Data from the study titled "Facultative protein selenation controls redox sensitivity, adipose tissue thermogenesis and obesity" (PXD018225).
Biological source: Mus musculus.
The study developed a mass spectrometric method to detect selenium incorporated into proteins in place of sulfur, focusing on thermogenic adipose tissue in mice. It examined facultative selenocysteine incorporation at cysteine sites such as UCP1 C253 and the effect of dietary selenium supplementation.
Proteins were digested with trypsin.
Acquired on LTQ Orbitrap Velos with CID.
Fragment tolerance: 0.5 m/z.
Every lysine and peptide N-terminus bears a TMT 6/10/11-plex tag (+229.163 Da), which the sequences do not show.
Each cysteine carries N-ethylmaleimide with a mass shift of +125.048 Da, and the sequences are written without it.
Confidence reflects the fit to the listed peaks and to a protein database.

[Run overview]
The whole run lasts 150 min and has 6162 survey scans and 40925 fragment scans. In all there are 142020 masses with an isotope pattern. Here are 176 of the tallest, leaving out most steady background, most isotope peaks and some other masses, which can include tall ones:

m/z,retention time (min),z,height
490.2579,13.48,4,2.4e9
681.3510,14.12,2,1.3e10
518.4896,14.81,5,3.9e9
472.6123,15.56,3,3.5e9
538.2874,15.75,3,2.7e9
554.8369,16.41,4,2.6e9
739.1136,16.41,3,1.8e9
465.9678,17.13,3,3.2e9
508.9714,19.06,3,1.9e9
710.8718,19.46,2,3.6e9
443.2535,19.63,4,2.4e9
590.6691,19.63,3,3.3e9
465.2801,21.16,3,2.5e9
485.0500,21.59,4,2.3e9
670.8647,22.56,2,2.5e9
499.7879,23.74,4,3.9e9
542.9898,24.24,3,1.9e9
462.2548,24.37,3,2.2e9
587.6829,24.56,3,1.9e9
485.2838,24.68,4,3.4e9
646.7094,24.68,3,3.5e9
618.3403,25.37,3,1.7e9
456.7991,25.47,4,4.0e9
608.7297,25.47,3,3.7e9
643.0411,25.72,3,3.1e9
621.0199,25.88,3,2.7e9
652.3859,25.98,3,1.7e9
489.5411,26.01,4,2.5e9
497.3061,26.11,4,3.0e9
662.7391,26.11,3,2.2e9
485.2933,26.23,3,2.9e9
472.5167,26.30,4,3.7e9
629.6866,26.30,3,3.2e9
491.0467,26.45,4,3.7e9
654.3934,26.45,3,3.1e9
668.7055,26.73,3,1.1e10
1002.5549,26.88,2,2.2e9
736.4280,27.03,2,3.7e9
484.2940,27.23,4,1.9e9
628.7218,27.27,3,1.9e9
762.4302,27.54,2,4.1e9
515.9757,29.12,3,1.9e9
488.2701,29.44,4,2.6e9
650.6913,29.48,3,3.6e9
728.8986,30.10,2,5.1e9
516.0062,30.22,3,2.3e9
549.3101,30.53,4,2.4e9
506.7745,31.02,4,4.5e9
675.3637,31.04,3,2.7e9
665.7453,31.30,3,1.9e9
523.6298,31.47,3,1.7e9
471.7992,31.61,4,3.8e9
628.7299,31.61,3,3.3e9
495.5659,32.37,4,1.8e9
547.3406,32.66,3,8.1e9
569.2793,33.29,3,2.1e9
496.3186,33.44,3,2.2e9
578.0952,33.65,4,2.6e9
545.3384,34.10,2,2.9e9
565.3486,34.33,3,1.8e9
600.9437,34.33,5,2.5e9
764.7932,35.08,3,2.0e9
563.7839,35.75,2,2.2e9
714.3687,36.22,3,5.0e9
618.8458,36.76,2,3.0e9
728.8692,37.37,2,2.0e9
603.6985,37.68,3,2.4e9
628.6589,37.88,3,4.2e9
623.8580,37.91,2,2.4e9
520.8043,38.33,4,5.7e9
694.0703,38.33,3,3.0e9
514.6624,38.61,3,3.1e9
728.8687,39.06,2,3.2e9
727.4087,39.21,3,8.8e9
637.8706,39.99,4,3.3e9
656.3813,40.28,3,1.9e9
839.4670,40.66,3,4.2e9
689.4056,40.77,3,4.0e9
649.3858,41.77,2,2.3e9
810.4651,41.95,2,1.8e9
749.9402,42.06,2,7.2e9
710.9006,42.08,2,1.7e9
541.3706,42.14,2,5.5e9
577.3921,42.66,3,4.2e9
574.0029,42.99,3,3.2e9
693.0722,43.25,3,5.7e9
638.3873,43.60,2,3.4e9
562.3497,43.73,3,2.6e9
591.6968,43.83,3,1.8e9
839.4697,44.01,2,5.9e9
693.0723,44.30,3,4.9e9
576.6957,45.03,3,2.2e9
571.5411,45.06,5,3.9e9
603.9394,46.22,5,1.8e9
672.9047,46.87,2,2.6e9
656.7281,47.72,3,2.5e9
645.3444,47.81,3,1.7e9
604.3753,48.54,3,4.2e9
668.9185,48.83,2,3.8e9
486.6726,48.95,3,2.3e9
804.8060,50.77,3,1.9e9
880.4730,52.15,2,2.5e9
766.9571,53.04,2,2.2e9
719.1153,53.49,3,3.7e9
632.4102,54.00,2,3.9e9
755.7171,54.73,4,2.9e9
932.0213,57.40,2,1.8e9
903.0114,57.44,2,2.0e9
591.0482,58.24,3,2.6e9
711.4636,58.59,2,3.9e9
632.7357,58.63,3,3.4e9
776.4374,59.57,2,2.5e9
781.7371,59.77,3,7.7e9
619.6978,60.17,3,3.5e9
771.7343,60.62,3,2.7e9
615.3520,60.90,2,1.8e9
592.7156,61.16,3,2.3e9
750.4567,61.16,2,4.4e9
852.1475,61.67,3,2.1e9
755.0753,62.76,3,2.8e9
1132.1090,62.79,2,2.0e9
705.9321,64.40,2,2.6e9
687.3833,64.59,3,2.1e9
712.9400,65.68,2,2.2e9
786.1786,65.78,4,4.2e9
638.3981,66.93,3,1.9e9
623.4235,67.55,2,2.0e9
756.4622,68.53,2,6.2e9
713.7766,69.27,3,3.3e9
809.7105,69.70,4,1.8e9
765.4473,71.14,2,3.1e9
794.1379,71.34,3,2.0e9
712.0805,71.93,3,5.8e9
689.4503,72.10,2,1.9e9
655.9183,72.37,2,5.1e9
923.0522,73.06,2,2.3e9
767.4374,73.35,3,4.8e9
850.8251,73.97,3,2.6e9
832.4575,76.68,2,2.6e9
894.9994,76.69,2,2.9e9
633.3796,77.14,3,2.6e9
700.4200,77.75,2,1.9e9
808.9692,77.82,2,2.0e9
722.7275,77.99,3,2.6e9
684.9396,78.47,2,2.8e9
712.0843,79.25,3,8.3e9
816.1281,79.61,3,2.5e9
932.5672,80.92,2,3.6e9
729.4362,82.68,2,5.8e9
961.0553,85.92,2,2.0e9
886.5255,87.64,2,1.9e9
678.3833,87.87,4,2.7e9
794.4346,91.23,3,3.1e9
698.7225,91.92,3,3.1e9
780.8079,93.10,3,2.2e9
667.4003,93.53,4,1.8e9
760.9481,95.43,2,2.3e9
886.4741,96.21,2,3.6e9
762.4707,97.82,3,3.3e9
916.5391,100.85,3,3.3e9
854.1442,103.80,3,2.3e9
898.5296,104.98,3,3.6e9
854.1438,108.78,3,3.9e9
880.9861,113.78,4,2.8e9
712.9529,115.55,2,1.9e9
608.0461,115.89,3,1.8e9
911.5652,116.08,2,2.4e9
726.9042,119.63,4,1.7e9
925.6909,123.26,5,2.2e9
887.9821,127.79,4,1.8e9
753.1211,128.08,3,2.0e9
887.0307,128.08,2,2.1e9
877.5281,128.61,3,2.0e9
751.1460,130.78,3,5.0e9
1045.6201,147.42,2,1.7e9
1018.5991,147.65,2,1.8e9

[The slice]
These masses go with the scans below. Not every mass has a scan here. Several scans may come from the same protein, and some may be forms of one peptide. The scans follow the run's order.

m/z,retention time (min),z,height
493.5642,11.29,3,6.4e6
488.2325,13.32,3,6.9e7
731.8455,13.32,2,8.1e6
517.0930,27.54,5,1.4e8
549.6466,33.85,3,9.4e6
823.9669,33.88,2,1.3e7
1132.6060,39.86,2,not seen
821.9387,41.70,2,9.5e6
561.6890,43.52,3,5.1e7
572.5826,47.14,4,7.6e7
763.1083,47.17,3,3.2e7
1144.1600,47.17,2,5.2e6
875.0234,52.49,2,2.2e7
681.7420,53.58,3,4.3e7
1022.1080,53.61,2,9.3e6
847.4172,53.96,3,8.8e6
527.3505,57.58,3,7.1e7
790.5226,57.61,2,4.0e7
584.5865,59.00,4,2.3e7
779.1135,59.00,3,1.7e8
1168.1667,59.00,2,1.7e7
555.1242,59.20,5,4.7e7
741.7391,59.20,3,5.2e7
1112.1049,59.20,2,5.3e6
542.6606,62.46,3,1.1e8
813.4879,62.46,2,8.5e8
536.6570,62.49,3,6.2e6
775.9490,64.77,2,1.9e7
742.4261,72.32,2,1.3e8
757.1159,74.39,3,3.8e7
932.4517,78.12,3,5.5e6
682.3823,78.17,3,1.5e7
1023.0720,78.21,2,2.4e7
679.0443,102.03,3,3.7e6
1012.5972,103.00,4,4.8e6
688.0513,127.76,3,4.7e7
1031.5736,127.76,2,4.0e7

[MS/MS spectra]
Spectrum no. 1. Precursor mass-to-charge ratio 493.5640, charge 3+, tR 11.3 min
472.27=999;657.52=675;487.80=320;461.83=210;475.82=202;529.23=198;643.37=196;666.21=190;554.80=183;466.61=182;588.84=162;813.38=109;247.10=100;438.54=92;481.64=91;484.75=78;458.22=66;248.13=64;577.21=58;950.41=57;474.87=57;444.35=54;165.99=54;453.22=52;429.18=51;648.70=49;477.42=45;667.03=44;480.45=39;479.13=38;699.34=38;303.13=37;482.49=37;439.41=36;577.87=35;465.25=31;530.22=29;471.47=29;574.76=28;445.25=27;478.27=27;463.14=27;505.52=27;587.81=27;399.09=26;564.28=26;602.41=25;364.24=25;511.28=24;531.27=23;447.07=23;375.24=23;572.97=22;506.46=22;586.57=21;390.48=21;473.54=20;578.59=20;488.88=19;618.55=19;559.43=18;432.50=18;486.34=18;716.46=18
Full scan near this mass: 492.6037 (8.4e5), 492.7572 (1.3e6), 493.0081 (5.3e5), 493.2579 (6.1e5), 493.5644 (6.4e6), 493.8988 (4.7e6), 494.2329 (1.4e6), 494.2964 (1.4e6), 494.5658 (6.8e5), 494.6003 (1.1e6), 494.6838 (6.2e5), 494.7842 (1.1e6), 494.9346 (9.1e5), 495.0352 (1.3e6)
Potential peptides:
* CLQNHPEHM[+15.9949], probability 0.99
Explained peaks: 165.99 [y1] | 303.13 [y2] | 529.23 [y4] | 666.21 [y5] | 458.22 [b1] | 699.34 [b3] | 813.38 [b4] | 950.41 [b5] | 475.82 [b5 2+] | 588.84 [b7 2+] | 657.52 [b8 2+] | 438.54 [b8 3+] | 466.61 [b5-H2O 2+] | 487.80 [prec-H2O 3+] | 530.22 [y4 M+1] | 667.03 [y5 M+1]

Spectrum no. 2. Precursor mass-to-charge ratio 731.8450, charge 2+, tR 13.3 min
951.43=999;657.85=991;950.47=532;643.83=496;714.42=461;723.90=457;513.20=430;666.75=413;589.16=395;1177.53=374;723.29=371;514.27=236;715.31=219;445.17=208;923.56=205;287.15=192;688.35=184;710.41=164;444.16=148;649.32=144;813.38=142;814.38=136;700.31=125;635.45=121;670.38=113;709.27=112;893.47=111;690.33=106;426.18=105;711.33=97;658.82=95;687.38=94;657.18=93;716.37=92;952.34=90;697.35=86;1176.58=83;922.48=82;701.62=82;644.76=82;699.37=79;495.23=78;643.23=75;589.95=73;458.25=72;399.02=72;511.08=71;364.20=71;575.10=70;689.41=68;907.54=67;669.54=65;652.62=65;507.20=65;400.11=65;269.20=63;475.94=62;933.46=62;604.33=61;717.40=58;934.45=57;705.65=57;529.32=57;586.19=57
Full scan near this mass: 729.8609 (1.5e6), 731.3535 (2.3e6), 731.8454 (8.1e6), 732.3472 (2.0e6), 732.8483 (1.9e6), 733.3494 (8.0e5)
Against scan 1, this peptide measures about 15.99 Da lighter. Shared peaks include that scan's b1, b3, b4, b5 and b7 2+. Shifted by that mass: that scan's y2 to 287.15, y4 to 513.20.
Potential peptides:
* CLQNHPEHM, probability 0.95
Explained peaks: 287.15 [y2] | 513.20 [y4] | 458.25 [b1] | 699.37 [b3] | 813.38 [b4] | 950.47 [b5] | 1176.58 [b7] | 589.16 [b7 2+] | 269.20 [y2-H2O] | 495.23 [y4-H2O] | 933.46 [b5-NH3] | 922.48 [a5] | 723.29 [prec-H2O 2+]

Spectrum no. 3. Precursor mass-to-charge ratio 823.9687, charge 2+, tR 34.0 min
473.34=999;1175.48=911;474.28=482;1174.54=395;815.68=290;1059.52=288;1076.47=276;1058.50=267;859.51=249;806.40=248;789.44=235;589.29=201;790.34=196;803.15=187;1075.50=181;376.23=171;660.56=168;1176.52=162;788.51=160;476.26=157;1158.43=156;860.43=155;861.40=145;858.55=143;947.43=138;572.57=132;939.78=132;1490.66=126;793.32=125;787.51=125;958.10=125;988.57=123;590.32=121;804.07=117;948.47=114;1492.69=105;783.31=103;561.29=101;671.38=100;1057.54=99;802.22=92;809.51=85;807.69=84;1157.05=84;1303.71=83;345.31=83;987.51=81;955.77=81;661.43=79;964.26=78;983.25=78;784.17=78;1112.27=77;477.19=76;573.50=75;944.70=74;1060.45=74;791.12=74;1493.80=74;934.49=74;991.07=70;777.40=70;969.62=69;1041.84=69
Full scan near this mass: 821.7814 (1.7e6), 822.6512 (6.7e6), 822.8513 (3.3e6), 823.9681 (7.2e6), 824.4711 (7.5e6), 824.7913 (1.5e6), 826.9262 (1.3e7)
Potential peptides:
* DMIAEASQVPK, probability 0.99
Explained peaks: 376.23 [y1] | 473.34 [y2] | 787.51 [y5] | 858.55 [y6] | 987.51 [y7] | 345.31 [b1] | 476.26 [b2] | 589.29 [b3] | 789.44 [b5] | 860.43 [b6] | 947.43 [b7] | 1075.50 [b8] | 1174.54 [b9] | 969.62 [y7-H2O] | 1057.54 [b8-H2O] | 561.29 [a3] | 1058.50 [y8 or b8-NH3]

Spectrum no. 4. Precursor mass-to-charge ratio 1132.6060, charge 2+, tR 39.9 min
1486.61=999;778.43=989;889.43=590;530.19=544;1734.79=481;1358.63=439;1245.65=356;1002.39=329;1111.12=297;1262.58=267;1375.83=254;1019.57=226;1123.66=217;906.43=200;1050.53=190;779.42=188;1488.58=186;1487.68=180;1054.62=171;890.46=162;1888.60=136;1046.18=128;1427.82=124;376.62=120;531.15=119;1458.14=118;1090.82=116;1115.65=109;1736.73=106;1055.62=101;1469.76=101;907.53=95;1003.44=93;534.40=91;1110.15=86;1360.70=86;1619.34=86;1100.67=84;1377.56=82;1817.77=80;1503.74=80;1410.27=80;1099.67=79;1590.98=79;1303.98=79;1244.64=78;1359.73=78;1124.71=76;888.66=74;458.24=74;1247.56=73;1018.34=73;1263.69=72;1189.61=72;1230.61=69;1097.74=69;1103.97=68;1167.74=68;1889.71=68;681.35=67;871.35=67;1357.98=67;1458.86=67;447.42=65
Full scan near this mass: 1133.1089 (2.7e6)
Potential peptides:
* GQDGSSQIENIQPFSAK, probability 0.99
Explained peaks: 447.42 [y2] | 534.40 [y3] | 681.35 [y4] | 778.43 [y5] | 906.43 [y6] | 1019.57 [y7] | 1262.58 [y9] | 1375.83 [y10] | 1503.74 [y11] | 1590.98 [y12] | 1734.79 [y14] | 530.19 [b3] | 889.43 [b7] | 1002.39 [b8] | 1245.65 [b10] | 1358.63 [b11] | 1486.61 [b12] | 1817.77 [b15] | 1115.65 [y8-H2O] | 1244.64 [y9-H2O] | 871.35 [b7-H2O] | 1469.76 [b12-NH3] | 1123.66 [prec-H2O 2+] | 531.15 [b3 M+1] | 779.42 [y5 M+1] | 890.46 [b7 M+1] | 907.53 [y6 M+1] | 1003.44 [b8 M+1] | 1263.69 [y9 M+1] | 1359.73 [b11 M+1] | 1487.68 [b12 M+1]

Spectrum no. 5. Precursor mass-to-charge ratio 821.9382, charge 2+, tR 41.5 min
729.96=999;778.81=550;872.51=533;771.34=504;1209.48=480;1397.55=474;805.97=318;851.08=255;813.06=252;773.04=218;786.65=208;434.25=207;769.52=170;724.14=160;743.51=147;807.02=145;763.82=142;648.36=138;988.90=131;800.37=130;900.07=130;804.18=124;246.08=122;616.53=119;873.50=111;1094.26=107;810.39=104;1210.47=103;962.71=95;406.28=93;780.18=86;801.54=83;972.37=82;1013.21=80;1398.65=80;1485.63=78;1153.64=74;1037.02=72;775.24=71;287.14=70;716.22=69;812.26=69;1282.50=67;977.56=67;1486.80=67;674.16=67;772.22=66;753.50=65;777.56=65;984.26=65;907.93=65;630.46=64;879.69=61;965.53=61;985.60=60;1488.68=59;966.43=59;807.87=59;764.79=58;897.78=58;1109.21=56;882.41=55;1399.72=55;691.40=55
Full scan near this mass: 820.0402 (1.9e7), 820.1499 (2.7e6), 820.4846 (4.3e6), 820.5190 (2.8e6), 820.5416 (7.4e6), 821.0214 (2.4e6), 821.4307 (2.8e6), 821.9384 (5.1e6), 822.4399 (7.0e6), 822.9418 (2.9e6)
Potential peptides:
* GFPVLEPSPEDAR, probability 0.99
Explained peaks: 246.08 [y2] | 674.16 [y6] | 771.34 [y7] | 1013.21 [y9] | 1209.48 [y11] | 287.14 [b1] | 434.25 [b2] | 630.46 [b4] | 743.51 [b5] | 872.51 [b6] | 1153.64 [b9] | 1282.50 [b10] | 1397.55 [b11] | 753.50 [y7-H2O] | 882.41 [y8-H2O] | 406.28 [a2] | 813.06 [prec-H2O 2+] | 772.22 [y7 M+1] | 873.50 [b6 M+1] | 1210.47 [y11 M+1] | 1398.65 [b11 M+1]

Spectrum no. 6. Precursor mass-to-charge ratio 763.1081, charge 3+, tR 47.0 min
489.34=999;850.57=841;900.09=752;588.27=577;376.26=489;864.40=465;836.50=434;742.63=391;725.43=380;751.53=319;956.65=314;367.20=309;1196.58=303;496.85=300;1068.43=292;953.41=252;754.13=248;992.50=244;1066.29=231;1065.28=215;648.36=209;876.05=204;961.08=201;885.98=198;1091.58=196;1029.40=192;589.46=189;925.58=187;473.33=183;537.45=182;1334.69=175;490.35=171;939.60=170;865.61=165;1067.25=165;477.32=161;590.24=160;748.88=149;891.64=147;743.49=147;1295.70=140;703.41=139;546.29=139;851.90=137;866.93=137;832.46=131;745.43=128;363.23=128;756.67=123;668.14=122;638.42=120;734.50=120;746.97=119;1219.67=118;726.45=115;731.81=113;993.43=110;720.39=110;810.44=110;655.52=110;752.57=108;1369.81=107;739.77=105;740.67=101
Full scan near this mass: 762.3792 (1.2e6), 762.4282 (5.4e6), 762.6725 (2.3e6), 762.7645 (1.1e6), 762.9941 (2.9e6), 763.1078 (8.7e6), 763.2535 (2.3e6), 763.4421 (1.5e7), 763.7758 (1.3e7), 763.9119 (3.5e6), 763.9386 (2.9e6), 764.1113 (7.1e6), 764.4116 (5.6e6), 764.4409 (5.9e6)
Potential peptides:
* HAVTLLQVQDCHVLK, probability 0.99
Explained peaks: 376.26 [y1] | 489.34 [y2] | 588.27 [y3] | 725.43 [y4] | 363.23 [y4 2+] | 953.41 [y5] | 477.32 [y5 2+] | 1068.43 [y6] | 1196.58 [y7] | 1295.70 [y8] | 648.36 [y8 2+] | 876.05 [y12 2+] | 925.58 [y13 2+] | 961.08 [y14 2+] | 367.20 [b1] | 638.42 [b4] | 751.53 [b5] | 864.40 [b6] | 992.50 [b7] | 496.85 [b7 2+] | 1091.58 [b8] | 546.29 [b8 2+] | 1219.67 [b9] | 1334.69 [b10] | 668.14 [b10 2+] | 850.57 [b12 2+] | 900.09 [b13 2+] | 956.65 [b14 2+] | 537.45 [b3 or b8-H2O 2+] | 490.35 [y2 M+1] | 589.46 [y3 M+1] | 726.45 [y4 M+1] | 752.57 [b5 M+1] | 993.43 [b7 M+1]

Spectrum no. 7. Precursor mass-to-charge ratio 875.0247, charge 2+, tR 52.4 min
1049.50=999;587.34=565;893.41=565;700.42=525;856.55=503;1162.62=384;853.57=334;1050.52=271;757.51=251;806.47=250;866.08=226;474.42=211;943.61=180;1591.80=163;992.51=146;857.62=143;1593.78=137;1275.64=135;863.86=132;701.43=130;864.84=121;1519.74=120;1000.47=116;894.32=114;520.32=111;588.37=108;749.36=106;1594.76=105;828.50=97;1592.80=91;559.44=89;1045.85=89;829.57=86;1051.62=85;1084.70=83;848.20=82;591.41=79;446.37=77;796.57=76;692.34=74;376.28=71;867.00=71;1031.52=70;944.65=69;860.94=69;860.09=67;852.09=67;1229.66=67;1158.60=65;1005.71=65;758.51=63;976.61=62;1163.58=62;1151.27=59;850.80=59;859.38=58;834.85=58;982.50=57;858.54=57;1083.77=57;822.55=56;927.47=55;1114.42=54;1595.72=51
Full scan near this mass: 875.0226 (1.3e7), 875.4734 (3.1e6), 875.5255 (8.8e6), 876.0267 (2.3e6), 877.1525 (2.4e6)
Potential peptides:
* PFLIGVSGGTASGK, probability 0.99
Explained peaks: 376.28 [y1] | 520.32 [y3] | 591.41 [y4] | 692.34 [y5] | 749.36 [y6] | 806.47 [y7] | 893.41 [y8] | 992.51 [y9] | 1049.50 [y10] | 1162.62 [y11] | 1275.64 [y12] | 474.42 [b2] | 587.34 [b3] | 700.42 [b4] | 757.51 [b5] | 856.55 [b6] | 943.61 [b7] | 1000.47 [b8] | 1158.60 [b10] | 1229.66 [b11] | 1031.52 [y10-H2O] | 982.50 [b8-H2O] | 446.37 [a2] | 559.44 [a3] | 828.50 [a6] | 866.08 [prec-H2O 2+] | 588.37 [b3 M+1] | 701.43 [b4 M+1] | 758.51 [b5 M+1] | 857.62 [b6 M+1] | 894.32 [y8 M+1] | 944.65 [b7 M+1] | 1050.52 [y10 M+1] | 1163.58 [y11 M+1]

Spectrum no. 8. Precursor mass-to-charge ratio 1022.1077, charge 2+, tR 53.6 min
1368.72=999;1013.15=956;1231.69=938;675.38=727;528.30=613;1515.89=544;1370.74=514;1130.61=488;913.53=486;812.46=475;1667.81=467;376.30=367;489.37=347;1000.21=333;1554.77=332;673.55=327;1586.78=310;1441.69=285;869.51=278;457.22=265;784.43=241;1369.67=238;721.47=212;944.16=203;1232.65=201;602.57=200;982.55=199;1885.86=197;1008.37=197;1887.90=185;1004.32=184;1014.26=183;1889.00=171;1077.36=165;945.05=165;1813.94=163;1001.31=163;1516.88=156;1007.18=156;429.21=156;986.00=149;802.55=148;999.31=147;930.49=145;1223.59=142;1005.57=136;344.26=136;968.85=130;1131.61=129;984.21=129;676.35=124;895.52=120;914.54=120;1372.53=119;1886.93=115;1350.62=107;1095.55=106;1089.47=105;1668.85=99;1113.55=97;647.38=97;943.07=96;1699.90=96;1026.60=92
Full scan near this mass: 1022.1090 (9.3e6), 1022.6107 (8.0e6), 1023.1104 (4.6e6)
Potential peptides:
* NLAFHTLSQEALLK, probability 0.99
Explained peaks: 376.30 [y1] | 489.37 [y2] | 602.57 [y3] | 673.55 [y4] | 802.55 [y5] | 930.49 [y6] | 1130.61 [y8] | 1231.69 [y9] | 1368.72 [y10] | 1515.89 [y11] | 1586.78 [y12] | 1699.90 [y13] | 344.26 [b1] | 457.22 [b2] | 528.30 [b3] | 675.38 [b4] | 812.46 [b5] | 913.53 [b6] | 1026.60 [b7] | 1113.55 [b8] | 1370.74 [b10] | 1441.69 [b11] | 721.47 [b11 2+] | 1554.77 [b12] | 1667.81 [b13] | 895.52 [b6-H2O] | 1095.55 [b8-H2O] | 1223.59 [b9-H2O] | 429.21 [a2] | 647.38 [a4] | 784.43 [a5 or y5-H2O] | 1013.15 [prec-H2O 2+] | 676.35 [b4 M+1] | 914.54 [b6 M+1] | 1131.61 [y8 M+1] | 1232.65 [y9 M+1] | 1369.67 [y10 M+1] | 1516.88 [y11 M+1] | 1668.85 [b13 M+1]

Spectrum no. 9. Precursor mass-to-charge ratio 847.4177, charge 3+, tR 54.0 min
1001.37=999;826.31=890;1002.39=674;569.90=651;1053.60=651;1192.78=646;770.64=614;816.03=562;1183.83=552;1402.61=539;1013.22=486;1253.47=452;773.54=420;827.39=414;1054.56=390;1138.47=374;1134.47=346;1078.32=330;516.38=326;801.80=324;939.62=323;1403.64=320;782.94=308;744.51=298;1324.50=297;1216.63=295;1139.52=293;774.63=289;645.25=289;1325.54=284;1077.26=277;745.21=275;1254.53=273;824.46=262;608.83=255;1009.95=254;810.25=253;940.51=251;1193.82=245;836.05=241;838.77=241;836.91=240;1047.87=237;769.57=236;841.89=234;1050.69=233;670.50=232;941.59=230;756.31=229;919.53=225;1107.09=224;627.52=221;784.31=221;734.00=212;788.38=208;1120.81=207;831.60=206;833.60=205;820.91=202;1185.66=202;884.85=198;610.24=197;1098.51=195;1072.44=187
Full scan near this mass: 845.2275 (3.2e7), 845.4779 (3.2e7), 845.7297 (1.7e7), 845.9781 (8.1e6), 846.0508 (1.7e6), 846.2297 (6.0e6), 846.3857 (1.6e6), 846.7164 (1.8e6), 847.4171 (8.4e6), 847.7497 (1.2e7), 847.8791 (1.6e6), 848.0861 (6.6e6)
Potential peptides:
* VICVGLNYADHCQEQNVR, probability 0.99
Explained peaks: 516.38 [y4] | 645.25 [y5] | 773.54 [y6] | 1001.37 [y7] | 1138.47 [y8] | 569.90 [y8 2+] | 1253.47 [y9] | 627.52 [y9 2+] | 1324.50 [y10] | 744.51 [y11 2+] | 801.80 [y12 2+] | 670.50 [b3] | 769.57 [b4] | 826.31 [b5] | 1053.60 [b7] | 1216.63 [b8] | 1402.61 [b10] | 770.64 [b11 2+] | 884.85 [b12 2+] | 1013.22 [b14 2+] | 1077.26 [b15 2+] | 1134.47 [b16 2+] | 1183.83 [b17 2+] | 756.31 [y6-NH3] | 939.62 [b6 or b13-H2O 2+] | 827.39 [b5 M+1] | 1002.39 [y7 M+1] | 1054.56 [b7 M+1] | 1139.52 [y8 M+1] | 1254.53 [y9 M+1] | 1325.54 [y10 M+1] | 1403.64 [b10 M+1]

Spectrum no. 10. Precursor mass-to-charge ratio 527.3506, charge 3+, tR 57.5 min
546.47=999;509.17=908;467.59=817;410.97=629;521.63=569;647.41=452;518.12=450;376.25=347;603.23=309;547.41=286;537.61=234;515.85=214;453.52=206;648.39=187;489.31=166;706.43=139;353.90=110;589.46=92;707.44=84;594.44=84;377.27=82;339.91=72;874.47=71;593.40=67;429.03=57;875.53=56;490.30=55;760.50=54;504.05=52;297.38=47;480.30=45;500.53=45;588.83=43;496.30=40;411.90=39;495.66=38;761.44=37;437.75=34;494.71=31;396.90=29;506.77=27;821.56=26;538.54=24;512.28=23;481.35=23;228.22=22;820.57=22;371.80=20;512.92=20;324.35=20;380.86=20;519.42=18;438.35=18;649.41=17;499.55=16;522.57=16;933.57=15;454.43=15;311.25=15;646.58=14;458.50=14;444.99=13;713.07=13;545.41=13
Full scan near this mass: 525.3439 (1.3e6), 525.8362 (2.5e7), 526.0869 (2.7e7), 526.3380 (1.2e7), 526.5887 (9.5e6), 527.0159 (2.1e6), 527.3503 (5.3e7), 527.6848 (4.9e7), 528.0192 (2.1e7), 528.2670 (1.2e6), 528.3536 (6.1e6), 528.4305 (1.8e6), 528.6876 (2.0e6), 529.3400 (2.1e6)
Potential peptides:
* IHLINLTGLK, probability 0.99
Explained peaks: 376.25 [y1] | 489.31 [y2] | 647.41 [y4] | 324.35 [y4 2+] | 760.50 [y5] | 874.47 [y6] | 437.75 [y6 2+] | 480.30 [b2] | 593.40 [b3] | 297.38 [b3 2+] | 706.43 [b4] | 353.90 [b4 2+] | 820.57 [b5] | 410.97 [b5 2+] | 933.57 [b6] | 467.59 [b6 2+] | 518.12 [b7 2+] | 603.23 [b9 2+] | 537.61 [b8-H2O 2+] | 546.47 [b8 2+ or y3] | 521.63 [prec-H2O 3+] | 377.27 [y1 M+1] | 490.30 [y2 M+1] | 648.39 [y4 M+1]

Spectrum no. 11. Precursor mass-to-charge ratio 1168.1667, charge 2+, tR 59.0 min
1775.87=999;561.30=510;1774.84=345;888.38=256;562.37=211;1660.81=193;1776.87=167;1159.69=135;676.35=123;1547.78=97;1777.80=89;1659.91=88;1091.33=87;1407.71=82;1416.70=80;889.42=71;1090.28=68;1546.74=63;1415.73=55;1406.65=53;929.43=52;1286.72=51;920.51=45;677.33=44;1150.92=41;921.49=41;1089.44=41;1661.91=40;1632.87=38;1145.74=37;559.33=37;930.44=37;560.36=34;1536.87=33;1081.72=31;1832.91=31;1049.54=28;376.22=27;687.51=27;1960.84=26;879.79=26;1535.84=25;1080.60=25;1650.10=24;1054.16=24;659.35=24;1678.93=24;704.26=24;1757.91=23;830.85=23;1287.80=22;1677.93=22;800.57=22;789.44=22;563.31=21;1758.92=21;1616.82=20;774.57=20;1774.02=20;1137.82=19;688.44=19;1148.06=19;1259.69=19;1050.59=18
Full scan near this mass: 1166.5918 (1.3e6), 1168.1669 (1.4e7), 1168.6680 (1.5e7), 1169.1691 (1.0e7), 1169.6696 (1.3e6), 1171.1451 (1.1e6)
Potential peptides:
* SIEQLEKEMLN[+0.9840]GQK, probability 0.98
Explained peaks: 376.22 [y1] | 561.30 [y3] | 676.35 [y4] | 789.44 [y5] | 920.51 [y6] | 1049.54 [y7] | 1406.65 [y8] | 1535.84 [y9] | 1776.87 [y11] | 559.33 [b3] | 929.43 [b6] | 1286.72 [b7] | 1415.73 [b8] | 1546.74 [b9] | 1659.91 [b10] | 1774.84 [b11] | 1757.91 [b11-NH3] | 562.37 [y3 M+1] | 677.33 [y4 M+1] | 930.44 [b6 M+1] | 1050.59 [y7 M+1] | 1287.80 [b7 M+1] | 1777.80 [y11 M+1]

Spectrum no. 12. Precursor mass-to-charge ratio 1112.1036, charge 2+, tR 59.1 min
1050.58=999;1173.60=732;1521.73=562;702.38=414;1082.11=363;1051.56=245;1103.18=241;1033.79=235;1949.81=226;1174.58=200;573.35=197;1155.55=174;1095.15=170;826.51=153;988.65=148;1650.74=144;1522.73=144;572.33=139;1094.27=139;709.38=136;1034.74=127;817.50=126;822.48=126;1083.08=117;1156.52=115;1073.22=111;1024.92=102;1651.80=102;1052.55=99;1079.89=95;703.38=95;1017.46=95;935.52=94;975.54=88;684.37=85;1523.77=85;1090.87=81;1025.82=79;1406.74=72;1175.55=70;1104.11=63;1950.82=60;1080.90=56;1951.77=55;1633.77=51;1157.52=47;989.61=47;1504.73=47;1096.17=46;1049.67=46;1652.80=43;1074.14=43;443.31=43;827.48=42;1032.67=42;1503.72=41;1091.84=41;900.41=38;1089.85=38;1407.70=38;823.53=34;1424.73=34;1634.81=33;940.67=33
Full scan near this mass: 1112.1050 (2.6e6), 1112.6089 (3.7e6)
Potential peptides:
* NVEHIIDSLRDEGIEVR, probability 0.99
Explained peaks: 573.35 [y5] | 702.38 [y6] | 817.50 [y7] | 1173.60 [y10] | 826.51 [y14 2+] | 940.67 [y16 2+] | 443.31 [b2] | 572.33 [b3] | 709.38 [b4] | 822.48 [b5] | 935.52 [b6] | 1050.58 [b7] | 1406.74 [b10] | 1521.73 [b11] | 1650.74 [b12] | 975.54 [b15 2+] | 684.37 [y6-H2O] | 1155.55 [y10-H2O] | 1032.67 [b7-H2O] | 1503.72 [b11-H2O] | 1504.73 [b11-NH3] | 1103.18 [prec-H2O 2+] | 703.38 [y6 M+1] | 823.53 [b5 M+1] | 1051.56 [b7 M+1] | 1156.52 [y10-H2O M+1] | 1174.58 [y10 M+1] | 1407.70 [b10 M+1] | 1522.73 [b11 M+1]

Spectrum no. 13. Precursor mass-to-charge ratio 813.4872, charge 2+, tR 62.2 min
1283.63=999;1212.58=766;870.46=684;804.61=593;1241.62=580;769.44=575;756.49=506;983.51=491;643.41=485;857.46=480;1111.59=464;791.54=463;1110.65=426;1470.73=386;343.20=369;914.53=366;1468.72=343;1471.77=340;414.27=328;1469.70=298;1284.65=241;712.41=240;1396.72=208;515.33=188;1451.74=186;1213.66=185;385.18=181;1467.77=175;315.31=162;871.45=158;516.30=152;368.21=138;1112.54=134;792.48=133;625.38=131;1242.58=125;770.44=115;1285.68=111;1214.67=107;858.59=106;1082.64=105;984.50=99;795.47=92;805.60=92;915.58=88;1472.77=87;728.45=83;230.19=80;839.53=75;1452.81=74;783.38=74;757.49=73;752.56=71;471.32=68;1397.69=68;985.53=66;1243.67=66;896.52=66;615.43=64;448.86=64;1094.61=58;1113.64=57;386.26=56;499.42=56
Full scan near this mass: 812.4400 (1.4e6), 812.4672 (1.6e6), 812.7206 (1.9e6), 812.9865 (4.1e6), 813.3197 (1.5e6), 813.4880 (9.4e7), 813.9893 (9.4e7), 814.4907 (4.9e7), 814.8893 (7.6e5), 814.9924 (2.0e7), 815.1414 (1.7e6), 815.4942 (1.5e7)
Potential peptides:
* LATQLTGPVMPIR, probability 0.99
Explained peaks: 516.30 [y4] | 712.41 [y6] | 769.44 [y7] | 870.46 [y8] | 983.51 [y9] | 1111.59 [y10] | 1212.58 [y11] | 1283.63 [y12] | 343.20 [b1] | 414.27 [b2] | 515.33 [b3] | 643.41 [b4] | 756.49 [b5] | 857.46 [b6] | 914.53 [b7] | 1110.65 [b9] | 1241.62 [b10] | 1451.74 [b12] | 368.21 [y3-NH3] | 1094.61 [y10-NH3] | 625.38 [b4-H2O] | 839.53 [b6-H2O] | 896.52 [b7-H2O] | 315.31 [a1] | 728.45 [a5] | 1082.64 [a9] | 385.18 [y3 or y7 2+] | 804.61 [prec-H2O 2+] | 757.49 [b5 M+1] | 770.44 [y7 M+1] | 858.59 [b6 M+1] | 871.45 [y8 M+1] | 915.58 [b7 M+1] | 984.50 [y9 M+1] | 1112.54 [y10 M+1] | 1213.66 [y11 M+1] | 1242.58 [b10 M+1] | 1284.65 [y12 M+1] | 1452.81 [b12 M+1]

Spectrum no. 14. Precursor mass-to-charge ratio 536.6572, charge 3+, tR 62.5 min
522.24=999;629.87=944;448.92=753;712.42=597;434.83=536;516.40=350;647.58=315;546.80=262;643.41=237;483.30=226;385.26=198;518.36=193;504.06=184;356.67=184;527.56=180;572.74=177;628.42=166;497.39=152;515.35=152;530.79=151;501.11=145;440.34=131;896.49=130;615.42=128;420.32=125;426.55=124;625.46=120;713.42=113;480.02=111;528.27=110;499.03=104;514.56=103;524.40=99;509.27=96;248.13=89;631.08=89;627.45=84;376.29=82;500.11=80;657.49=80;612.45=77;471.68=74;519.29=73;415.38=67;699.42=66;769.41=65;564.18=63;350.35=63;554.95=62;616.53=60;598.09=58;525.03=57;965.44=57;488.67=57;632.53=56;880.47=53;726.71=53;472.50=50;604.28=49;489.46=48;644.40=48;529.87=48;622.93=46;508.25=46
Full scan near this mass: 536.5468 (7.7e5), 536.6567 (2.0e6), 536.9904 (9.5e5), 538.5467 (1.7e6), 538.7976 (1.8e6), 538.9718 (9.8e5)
Against scan 13, this peptide measures about 18.01 Da lighter. The peaks in common include that scan's b3, b4, y4, y6 and y7. Shifted by that mass: that scan's b7 to 896.49, y9 to 965.44.
Potential peptides:
* LATQLT[-18.0106]GPVMPIR, probability 0.85
Explained peaks: 385.26 [y3] | 516.40 [y4] | 712.42 [y6] | 356.67 [y6 2+] | 769.41 [y7] | 965.44 [y9] | 483.30 [y9 2+] | 598.09 [y11 2+] | 515.35 [b3] | 643.41 [b4] | 420.32 [b6 2+] | 896.49 [b7] | 448.92 [b7 2+] | 546.80 [b9 2+] | 612.45 [b10 2+] | 497.39 [b8 2+ or b3-H2O] | 615.42 [y5 or a4] | 530.79 [prec-H2O 3+] | 644.40 [b4 M+1] | 713.42 [y6 M+1]

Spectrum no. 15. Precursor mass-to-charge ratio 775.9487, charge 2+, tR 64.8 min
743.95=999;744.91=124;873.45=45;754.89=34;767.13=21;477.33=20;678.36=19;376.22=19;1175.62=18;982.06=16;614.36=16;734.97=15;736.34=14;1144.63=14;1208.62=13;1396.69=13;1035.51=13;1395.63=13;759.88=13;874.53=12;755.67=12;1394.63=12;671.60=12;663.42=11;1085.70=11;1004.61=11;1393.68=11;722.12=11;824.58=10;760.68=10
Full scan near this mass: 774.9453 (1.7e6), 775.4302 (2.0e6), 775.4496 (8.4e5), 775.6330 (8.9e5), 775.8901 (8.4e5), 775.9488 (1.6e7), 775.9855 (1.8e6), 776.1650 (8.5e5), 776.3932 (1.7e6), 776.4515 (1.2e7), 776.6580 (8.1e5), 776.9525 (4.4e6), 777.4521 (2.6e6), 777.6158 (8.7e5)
Potential peptides:
* LGM[+15.9949]MPLWTK, probability 0.80
* LGMM[+15.9949]PLWTK, probability 0.10
These differ only in where the modification sits.
Explained peaks for the leading candidate: 477.33 [y2] | 663.42 [y3] | 873.45 [y5] | 678.36 [b4] | 1175.62 [b8] | 767.13 [prec-H2O 2+] | 874.53 [y5 M+1]

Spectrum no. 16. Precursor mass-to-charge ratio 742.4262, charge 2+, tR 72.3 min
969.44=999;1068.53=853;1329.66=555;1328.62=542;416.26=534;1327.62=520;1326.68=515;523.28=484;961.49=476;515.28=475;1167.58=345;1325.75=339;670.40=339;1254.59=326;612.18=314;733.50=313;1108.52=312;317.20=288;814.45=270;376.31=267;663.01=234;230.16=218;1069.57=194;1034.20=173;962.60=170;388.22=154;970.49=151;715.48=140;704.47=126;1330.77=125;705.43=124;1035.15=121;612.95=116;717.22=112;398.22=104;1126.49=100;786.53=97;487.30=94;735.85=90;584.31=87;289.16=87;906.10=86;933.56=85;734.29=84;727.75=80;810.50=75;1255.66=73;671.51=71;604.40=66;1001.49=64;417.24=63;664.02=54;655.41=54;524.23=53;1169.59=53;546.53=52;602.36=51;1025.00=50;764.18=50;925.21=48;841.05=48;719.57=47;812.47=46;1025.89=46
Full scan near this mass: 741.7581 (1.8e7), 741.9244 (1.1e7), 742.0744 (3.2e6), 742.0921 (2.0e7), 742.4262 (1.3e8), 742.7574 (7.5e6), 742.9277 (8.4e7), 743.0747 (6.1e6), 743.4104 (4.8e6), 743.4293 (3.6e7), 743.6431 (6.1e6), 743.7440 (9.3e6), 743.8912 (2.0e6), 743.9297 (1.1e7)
Potential peptides:
* SVVCAFFK, probability 0.98
Explained peaks: 376.31 [y1] | 523.28 [y2] | 670.40 [y3] | 969.44 [y5] | 1068.53 [y6] | 1167.58 [y7] | 584.31 [y7 2+] | 317.20 [b1] | 416.26 [b2] | 515.28 [b3] | 814.45 [b5] | 961.49 [b6] | 1108.52 [b7] | 398.22 [b2-H2O] | 289.16 [a1] | 388.22 [a2] | 487.30 [a3] | 733.50 [prec-H2O 2+] | 417.24 [b2 M+1] | 524.23 [y2 M+1] | 671.51 [y3 M+1] | 962.60 [b6 M+1] | 970.49 [y5 M+1] | 1069.57 [y6 M+1]

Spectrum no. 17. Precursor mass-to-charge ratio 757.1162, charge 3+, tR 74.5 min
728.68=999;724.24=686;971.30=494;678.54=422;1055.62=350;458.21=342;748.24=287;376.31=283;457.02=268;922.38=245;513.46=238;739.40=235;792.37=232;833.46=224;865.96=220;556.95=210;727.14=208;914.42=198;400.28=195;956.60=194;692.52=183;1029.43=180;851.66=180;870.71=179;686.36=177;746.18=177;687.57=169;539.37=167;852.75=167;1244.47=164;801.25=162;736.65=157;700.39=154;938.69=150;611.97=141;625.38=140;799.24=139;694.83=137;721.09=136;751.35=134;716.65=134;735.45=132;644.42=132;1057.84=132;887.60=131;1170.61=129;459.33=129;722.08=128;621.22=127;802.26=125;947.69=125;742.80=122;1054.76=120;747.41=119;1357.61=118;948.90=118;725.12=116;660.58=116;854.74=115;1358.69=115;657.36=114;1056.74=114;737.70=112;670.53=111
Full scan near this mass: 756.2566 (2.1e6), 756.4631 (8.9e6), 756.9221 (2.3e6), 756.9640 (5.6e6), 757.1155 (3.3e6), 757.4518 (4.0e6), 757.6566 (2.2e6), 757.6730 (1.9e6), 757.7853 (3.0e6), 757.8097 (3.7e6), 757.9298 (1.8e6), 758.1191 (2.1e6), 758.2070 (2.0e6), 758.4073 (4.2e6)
Potential peptides:
* KLVILSQDCFYK, probability 0.99
Explained peaks: 376.31 [y1] | 539.37 [y2] | 686.36 [y3] | 914.42 [y4] | 458.21 [y4 2+] | 1029.43 [y5] | 1244.47 [y7] | 1357.61 [y8] | 700.39 [b2] | 400.28 [b3 2+] | 457.02 [b4 2+] | 513.46 [b5 2+] | 556.95 [b6 2+] | 621.22 [b7 2+] | 678.54 [b8 2+] | 792.37 [b9 2+] | 865.96 [b10 2+] | 947.69 [b11 2+] | 751.35 [prec-H2O 3+] | 1358.69 [y8 M+1]

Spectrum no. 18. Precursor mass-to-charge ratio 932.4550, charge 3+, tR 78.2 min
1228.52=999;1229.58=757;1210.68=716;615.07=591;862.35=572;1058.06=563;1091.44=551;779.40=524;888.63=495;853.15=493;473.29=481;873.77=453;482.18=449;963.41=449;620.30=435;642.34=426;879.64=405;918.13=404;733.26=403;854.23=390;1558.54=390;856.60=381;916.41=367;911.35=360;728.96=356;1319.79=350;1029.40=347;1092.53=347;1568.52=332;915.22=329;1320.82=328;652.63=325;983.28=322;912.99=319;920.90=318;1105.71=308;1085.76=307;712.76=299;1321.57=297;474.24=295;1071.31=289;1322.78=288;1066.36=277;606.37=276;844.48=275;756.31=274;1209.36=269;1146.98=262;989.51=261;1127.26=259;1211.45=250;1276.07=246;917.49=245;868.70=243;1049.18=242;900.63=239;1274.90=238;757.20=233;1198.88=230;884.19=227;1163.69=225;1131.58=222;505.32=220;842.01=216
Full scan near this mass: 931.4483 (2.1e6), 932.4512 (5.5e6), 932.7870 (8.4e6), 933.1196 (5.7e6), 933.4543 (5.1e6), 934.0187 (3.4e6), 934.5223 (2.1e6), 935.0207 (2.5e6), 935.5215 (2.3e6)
Potential peptides:
* MTGTLETQFTCPFCNHEK, probability 0.99
Explained peaks: 505.32 [y2] | 642.34 [y3] | 756.31 [y4] | 1131.58 [y6] | 1228.52 [y7] | 728.96 [y8 2+] | 779.40 [y9 2+] | 853.15 [y10 2+] | 733.26 [b5] | 862.35 [b6] | 963.41 [b7] | 1091.44 [b8] | 1210.68 [b17 2+] | 620.30 [b4 or b9 2+] | 1092.53 [b8 M+1] | 1229.58 [y7 M+1]

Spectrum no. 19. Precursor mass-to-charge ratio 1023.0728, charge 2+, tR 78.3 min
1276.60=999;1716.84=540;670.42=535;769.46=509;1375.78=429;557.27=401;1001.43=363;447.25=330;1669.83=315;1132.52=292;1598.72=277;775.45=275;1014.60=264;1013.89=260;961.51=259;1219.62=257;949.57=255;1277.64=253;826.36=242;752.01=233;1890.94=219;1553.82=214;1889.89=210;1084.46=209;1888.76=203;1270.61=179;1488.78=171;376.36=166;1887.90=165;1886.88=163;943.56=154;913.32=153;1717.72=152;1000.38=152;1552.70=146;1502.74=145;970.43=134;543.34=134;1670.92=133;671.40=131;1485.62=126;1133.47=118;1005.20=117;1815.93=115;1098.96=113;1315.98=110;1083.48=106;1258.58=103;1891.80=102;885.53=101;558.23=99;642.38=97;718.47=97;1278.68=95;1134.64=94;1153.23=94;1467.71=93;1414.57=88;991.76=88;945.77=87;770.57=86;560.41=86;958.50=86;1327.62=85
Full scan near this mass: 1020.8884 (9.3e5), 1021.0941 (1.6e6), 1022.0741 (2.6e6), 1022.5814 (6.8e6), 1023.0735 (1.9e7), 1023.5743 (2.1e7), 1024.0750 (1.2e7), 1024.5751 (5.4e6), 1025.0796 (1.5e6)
Potential peptides:
* VCIVGSGNWGSAIAK, probability 0.99
Explained peaks: 376.36 [y1] | 447.25 [y2] | 560.41 [y3] | 718.47 [y5] | 775.45 [y6] | 961.51 [y7] | 1132.52 [y9] | 1219.62 [y10] | 1276.60 [y11] | 1375.78 [y12] | 1488.78 [y13] | 1716.84 [y14] | 557.27 [b2] | 670.42 [b3] | 769.46 [b4] | 826.36 [b5] | 913.32 [b6] | 970.43 [b7] | 1084.46 [b8] | 1270.61 [b9] | 1327.62 [b10] | 1414.57 [b11] | 1485.62 [b12] | 1598.72 [b13] | 1669.83 [b14] | 543.34 [y3-NH3] | 1258.58 [y11-H2O] | 1467.71 [b12-H2O] | 642.38 [a3] | 885.53 [a6] | 1013.89 [prec-H2O 2+] | 558.23 [b2 M+1] | 671.40 [b3 M+1] | 770.57 [b4 M+1] | 1133.47 [y9 M+1] | 1277.64 [y11 M+1] | 1670.92 [b14 M+1] | 1717.72 [y14 M+1]

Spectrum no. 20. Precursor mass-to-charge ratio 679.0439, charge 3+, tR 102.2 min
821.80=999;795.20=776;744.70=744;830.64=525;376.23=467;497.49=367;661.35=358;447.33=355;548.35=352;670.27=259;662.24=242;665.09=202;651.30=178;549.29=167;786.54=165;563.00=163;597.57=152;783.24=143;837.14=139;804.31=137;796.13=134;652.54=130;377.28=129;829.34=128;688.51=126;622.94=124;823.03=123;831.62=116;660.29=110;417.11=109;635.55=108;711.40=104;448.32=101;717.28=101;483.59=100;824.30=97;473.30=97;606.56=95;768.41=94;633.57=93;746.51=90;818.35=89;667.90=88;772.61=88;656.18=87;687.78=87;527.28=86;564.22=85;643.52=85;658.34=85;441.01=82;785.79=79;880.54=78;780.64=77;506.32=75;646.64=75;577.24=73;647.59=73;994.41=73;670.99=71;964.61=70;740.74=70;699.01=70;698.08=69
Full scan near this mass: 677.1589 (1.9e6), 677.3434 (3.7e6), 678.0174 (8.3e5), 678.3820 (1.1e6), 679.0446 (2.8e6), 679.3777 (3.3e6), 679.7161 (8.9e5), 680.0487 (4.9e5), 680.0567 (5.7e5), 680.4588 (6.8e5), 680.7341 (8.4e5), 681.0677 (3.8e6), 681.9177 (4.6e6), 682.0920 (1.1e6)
Potential peptides:
* FFNQNIMSYITAK, probability 0.99
Explained peaks: 376.23 [y1] | 447.33 [y2] | 548.35 [y3] | 661.35 [y4] | 635.55 [y9 2+] | 880.54 [b5] | 497.49 [b6 2+] | 563.00 [b7 2+] | 606.56 [b8 2+] | 687.78 [b9 2+] | 744.70 [b10 2+] | 795.20 [b11 2+] | 830.64 [b12 2+] | 506.32 [b2-H2O] | 448.32 [y2 M+1] | 549.29 [y3 M+1]

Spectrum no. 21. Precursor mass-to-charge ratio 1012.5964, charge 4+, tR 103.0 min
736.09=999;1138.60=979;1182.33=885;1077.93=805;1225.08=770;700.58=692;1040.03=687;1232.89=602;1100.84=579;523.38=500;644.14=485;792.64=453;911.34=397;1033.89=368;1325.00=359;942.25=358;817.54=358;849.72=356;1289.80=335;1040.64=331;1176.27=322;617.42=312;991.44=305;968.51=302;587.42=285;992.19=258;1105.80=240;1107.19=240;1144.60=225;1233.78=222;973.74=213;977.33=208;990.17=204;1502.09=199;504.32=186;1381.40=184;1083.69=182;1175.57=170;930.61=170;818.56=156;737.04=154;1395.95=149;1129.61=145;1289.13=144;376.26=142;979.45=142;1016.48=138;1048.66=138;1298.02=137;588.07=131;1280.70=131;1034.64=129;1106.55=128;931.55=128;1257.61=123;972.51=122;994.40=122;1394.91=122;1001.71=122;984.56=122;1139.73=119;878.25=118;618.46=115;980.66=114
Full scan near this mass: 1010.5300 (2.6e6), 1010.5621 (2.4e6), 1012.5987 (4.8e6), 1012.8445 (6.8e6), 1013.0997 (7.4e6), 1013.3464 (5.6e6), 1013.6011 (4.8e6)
Potential peptides:
* LKETDQILAINGQVLDQTITHQQAISILQK, probability 0.99
Explained peaks: 376.26 [y1] | 504.32 [y2] | 617.42 [y3] | 817.54 [y5] | 1001.71 [y7] | 1129.61 [y8] | 1257.61 [y9] | 1394.91 [y10] | 977.33 [y15 2+] | 1033.89 [y16 2+] | 1175.57 [y19 2+] | 1232.89 [y20 2+] | 1289.13 [y21 2+] | 1325.00 [y22 2+] | 1381.40 [y23 2+] | 1502.09 [y25 2+] | 523.38 [b5 2+] | 587.42 [b6 2+] | 644.14 [b7 2+] | 736.09 [b9 2+] | 792.64 [b10 2+] | 849.72 [b11 2+] | 878.25 [b12 2+] | 942.25 [b13 2+] | 1105.80 [b16 2+] | 1395.95 [b21 2+] | 973.74 [b22 3+] | 1016.48 [b23 3+] | 1077.93 [b25 3+] | 1144.60 [b27 3+] | 1182.33 [b28 3+] | 1225.08 [b29 3+] | 984.56 [y7-NH3] | 700.58 [b2 or b8 2+] | 930.61 [y6 or b4] | 1040.03 [y26 3+ or b24 3+] | 618.46 [y3 M+1] | 818.56 [y5 M+1]

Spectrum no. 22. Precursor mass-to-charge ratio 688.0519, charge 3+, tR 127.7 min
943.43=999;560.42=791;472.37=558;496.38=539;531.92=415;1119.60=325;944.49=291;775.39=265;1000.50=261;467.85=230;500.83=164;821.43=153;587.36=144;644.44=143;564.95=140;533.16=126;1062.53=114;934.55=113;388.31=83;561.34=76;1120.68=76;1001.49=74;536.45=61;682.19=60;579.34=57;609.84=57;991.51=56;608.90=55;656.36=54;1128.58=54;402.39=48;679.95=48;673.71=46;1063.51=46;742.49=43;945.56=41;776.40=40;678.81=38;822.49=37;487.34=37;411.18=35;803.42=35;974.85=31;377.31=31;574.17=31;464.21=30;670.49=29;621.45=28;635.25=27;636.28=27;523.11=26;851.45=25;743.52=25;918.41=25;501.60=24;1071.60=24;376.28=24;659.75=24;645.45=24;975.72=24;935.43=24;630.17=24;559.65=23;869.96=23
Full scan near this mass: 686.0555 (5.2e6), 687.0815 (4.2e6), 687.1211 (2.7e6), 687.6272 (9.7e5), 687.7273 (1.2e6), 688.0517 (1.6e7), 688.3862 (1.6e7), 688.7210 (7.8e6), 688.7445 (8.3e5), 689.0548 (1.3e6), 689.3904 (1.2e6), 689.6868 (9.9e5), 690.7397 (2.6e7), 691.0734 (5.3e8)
Potential peptides:
* FPLSFLGAGPAPVFAADR, probability 0.99
Explained peaks: 579.34 [y5] | 775.39 [y7] | 388.31 [y7 2+] | 943.43 [y9] | 472.37 [y9 2+] | 1000.50 [y10] | 500.83 [y10 2+] | 1071.60 [y11] | 536.45 [y11 2+] | 1128.58 [y12] | 564.95 [y12 2+] | 621.45 [y13 2+] | 377.31 [b1] | 587.36 [b3] | 821.43 [b5] | 934.55 [b6] | 467.85 [b6 2+] | 991.51 [b7] | 496.38 [b7 2+] | 1062.53 [b8] | 531.92 [b8 2+] | 1119.60 [b9] | 560.42 [b9 2+] | 608.90 [b10 2+] | 644.44 [b11 2+] | 742.49 [b13 2+] | 851.45 [b15 2+] | 656.36 [b4-H2O] | 803.42 [b5-H2O] | 776.40 [y7 M+1] | 822.49 [b5 M+1] | 935.43 [b6 M+1] | 1001.49 [y10 M+1] | 1063.51 [b8 M+1] | 1120.68 [b9 M+1]

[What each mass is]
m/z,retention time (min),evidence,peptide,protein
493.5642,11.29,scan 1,CLQNHPEHM[+15.9949],Gpd1
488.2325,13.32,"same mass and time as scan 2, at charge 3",CLQNHPEHM,Gpd1
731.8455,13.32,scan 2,CLQNHPEHM,Gpd1
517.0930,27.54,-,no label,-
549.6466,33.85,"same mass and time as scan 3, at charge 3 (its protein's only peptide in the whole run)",DMIAEASQVPK,Mrpl58 (rests on one peptide)
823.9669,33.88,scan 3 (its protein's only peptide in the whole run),DMIAEASQVPK,Mrpl58 (rests on one peptide)
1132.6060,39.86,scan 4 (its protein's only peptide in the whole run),GQDGSSQIENIQPFSAK,Stat6 (rests on one peptide)
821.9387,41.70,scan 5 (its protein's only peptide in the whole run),GFPVLEPSPEDAR,Ap5b1 (rests on one peptide)
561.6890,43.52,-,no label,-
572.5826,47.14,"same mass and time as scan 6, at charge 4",HAVTLLQVQDCHVLK,Mrpl3
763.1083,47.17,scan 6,HAVTLLQVQDCHVLK,Mrpl3
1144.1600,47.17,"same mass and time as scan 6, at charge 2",HAVTLLQVQDCHVLK,Mrpl3
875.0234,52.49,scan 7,PFLIGVSGGTASGK,Uck1 (or a close relative)
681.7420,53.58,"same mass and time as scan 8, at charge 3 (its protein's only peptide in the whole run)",NLAFHTLSQEALLK,Armh3 (rests on one peptide)
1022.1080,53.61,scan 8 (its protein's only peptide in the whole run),NLAFHTLSQEALLK,Armh3 (rests on one peptide)
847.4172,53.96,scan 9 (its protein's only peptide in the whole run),VICVGLNYADHCQEQNVR,Fahd2a (rests on one peptide)
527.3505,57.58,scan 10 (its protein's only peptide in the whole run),IHLINLTGLK,Polrmt (rests on one peptide)
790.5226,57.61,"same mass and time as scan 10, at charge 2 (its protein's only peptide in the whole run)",IHLINLTGLK,Polrmt (rests on one peptide)
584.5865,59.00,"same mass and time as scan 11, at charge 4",SIEQLEKEMLN[+0.9840]GQK,Gpd1
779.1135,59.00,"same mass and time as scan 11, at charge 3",SIEQLEKEMLN[+0.9840]GQK,Gpd1
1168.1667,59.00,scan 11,SIEQLEKEMLN[+0.9840]GQK,Gpd1
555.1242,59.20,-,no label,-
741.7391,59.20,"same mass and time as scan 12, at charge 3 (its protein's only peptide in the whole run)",NVEHIIDSLRDEGIEVR,Nadk2 (rests on one peptide)
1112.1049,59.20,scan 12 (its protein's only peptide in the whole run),NVEHIIDSLRDEGIEVR,Nadk2 (rests on one peptide)
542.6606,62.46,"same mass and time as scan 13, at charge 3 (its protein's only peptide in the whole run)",LATQLTGPVMPIR,Rpl13 (rests on one peptide)
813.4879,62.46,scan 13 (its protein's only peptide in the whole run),LATQLTGPVMPIR,Rpl13 (rests on one peptide)
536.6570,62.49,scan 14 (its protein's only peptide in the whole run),LATQLT[-18.0106]GPVMPIR,Rpl13 (rests on one peptide)
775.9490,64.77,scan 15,LGM[+15.9949]MPLWTK (site uncertain),Mrpl3
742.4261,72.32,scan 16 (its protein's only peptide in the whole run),SVVCAFFK,Zc3h15 (rests on one peptide)
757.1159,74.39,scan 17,KLVILSQDCFYK,Uck1
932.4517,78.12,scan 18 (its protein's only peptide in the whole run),MTGTLETQFTCPFCNHEK,Elof1 (rests on one peptide)
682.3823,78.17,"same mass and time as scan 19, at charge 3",VCIVGSGNWGSAIAK,Gpd1
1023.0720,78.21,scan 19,VCIVGSGNWGSAIAK,Gpd1
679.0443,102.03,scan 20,FFNQNIMSYITAK,Strip1
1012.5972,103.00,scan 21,LKETDQILAINGQVLDQTITHQQAISILQK,Mpdz
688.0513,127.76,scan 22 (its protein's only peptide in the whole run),FPLSFLGAGPAPVFAADR,Tmem87a (rests on one peptide)
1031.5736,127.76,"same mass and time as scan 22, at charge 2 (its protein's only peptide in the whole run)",FPLSFLGAGPAPVFAADR,Tmem87a (rests on one peptide)

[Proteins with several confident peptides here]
- Scans 1, 2, 11 and 19: 3 peptides of Glycerol-3-phosphate dehydrogenase [NAD(+)], cytoplasmic (Gpd1, P13707). These scans cover residues 6-20, 283-296 and 341-349 of its 349 residues.
- Scans 6 and 15: 2 peptides of Large ribosomal subunit protein uL3m (Mrpl3, Q99N95). These scans cover residues 104-112 and 117-131 of its 348 residues.
- Scans 7 and 17: 2 peptides of Uridine-cytidine kinase 1 (Uck1, P52623). These scans cover residues 23-36 and 58-69 of its 277 residues. 1 of the peptides could also come from a close relative.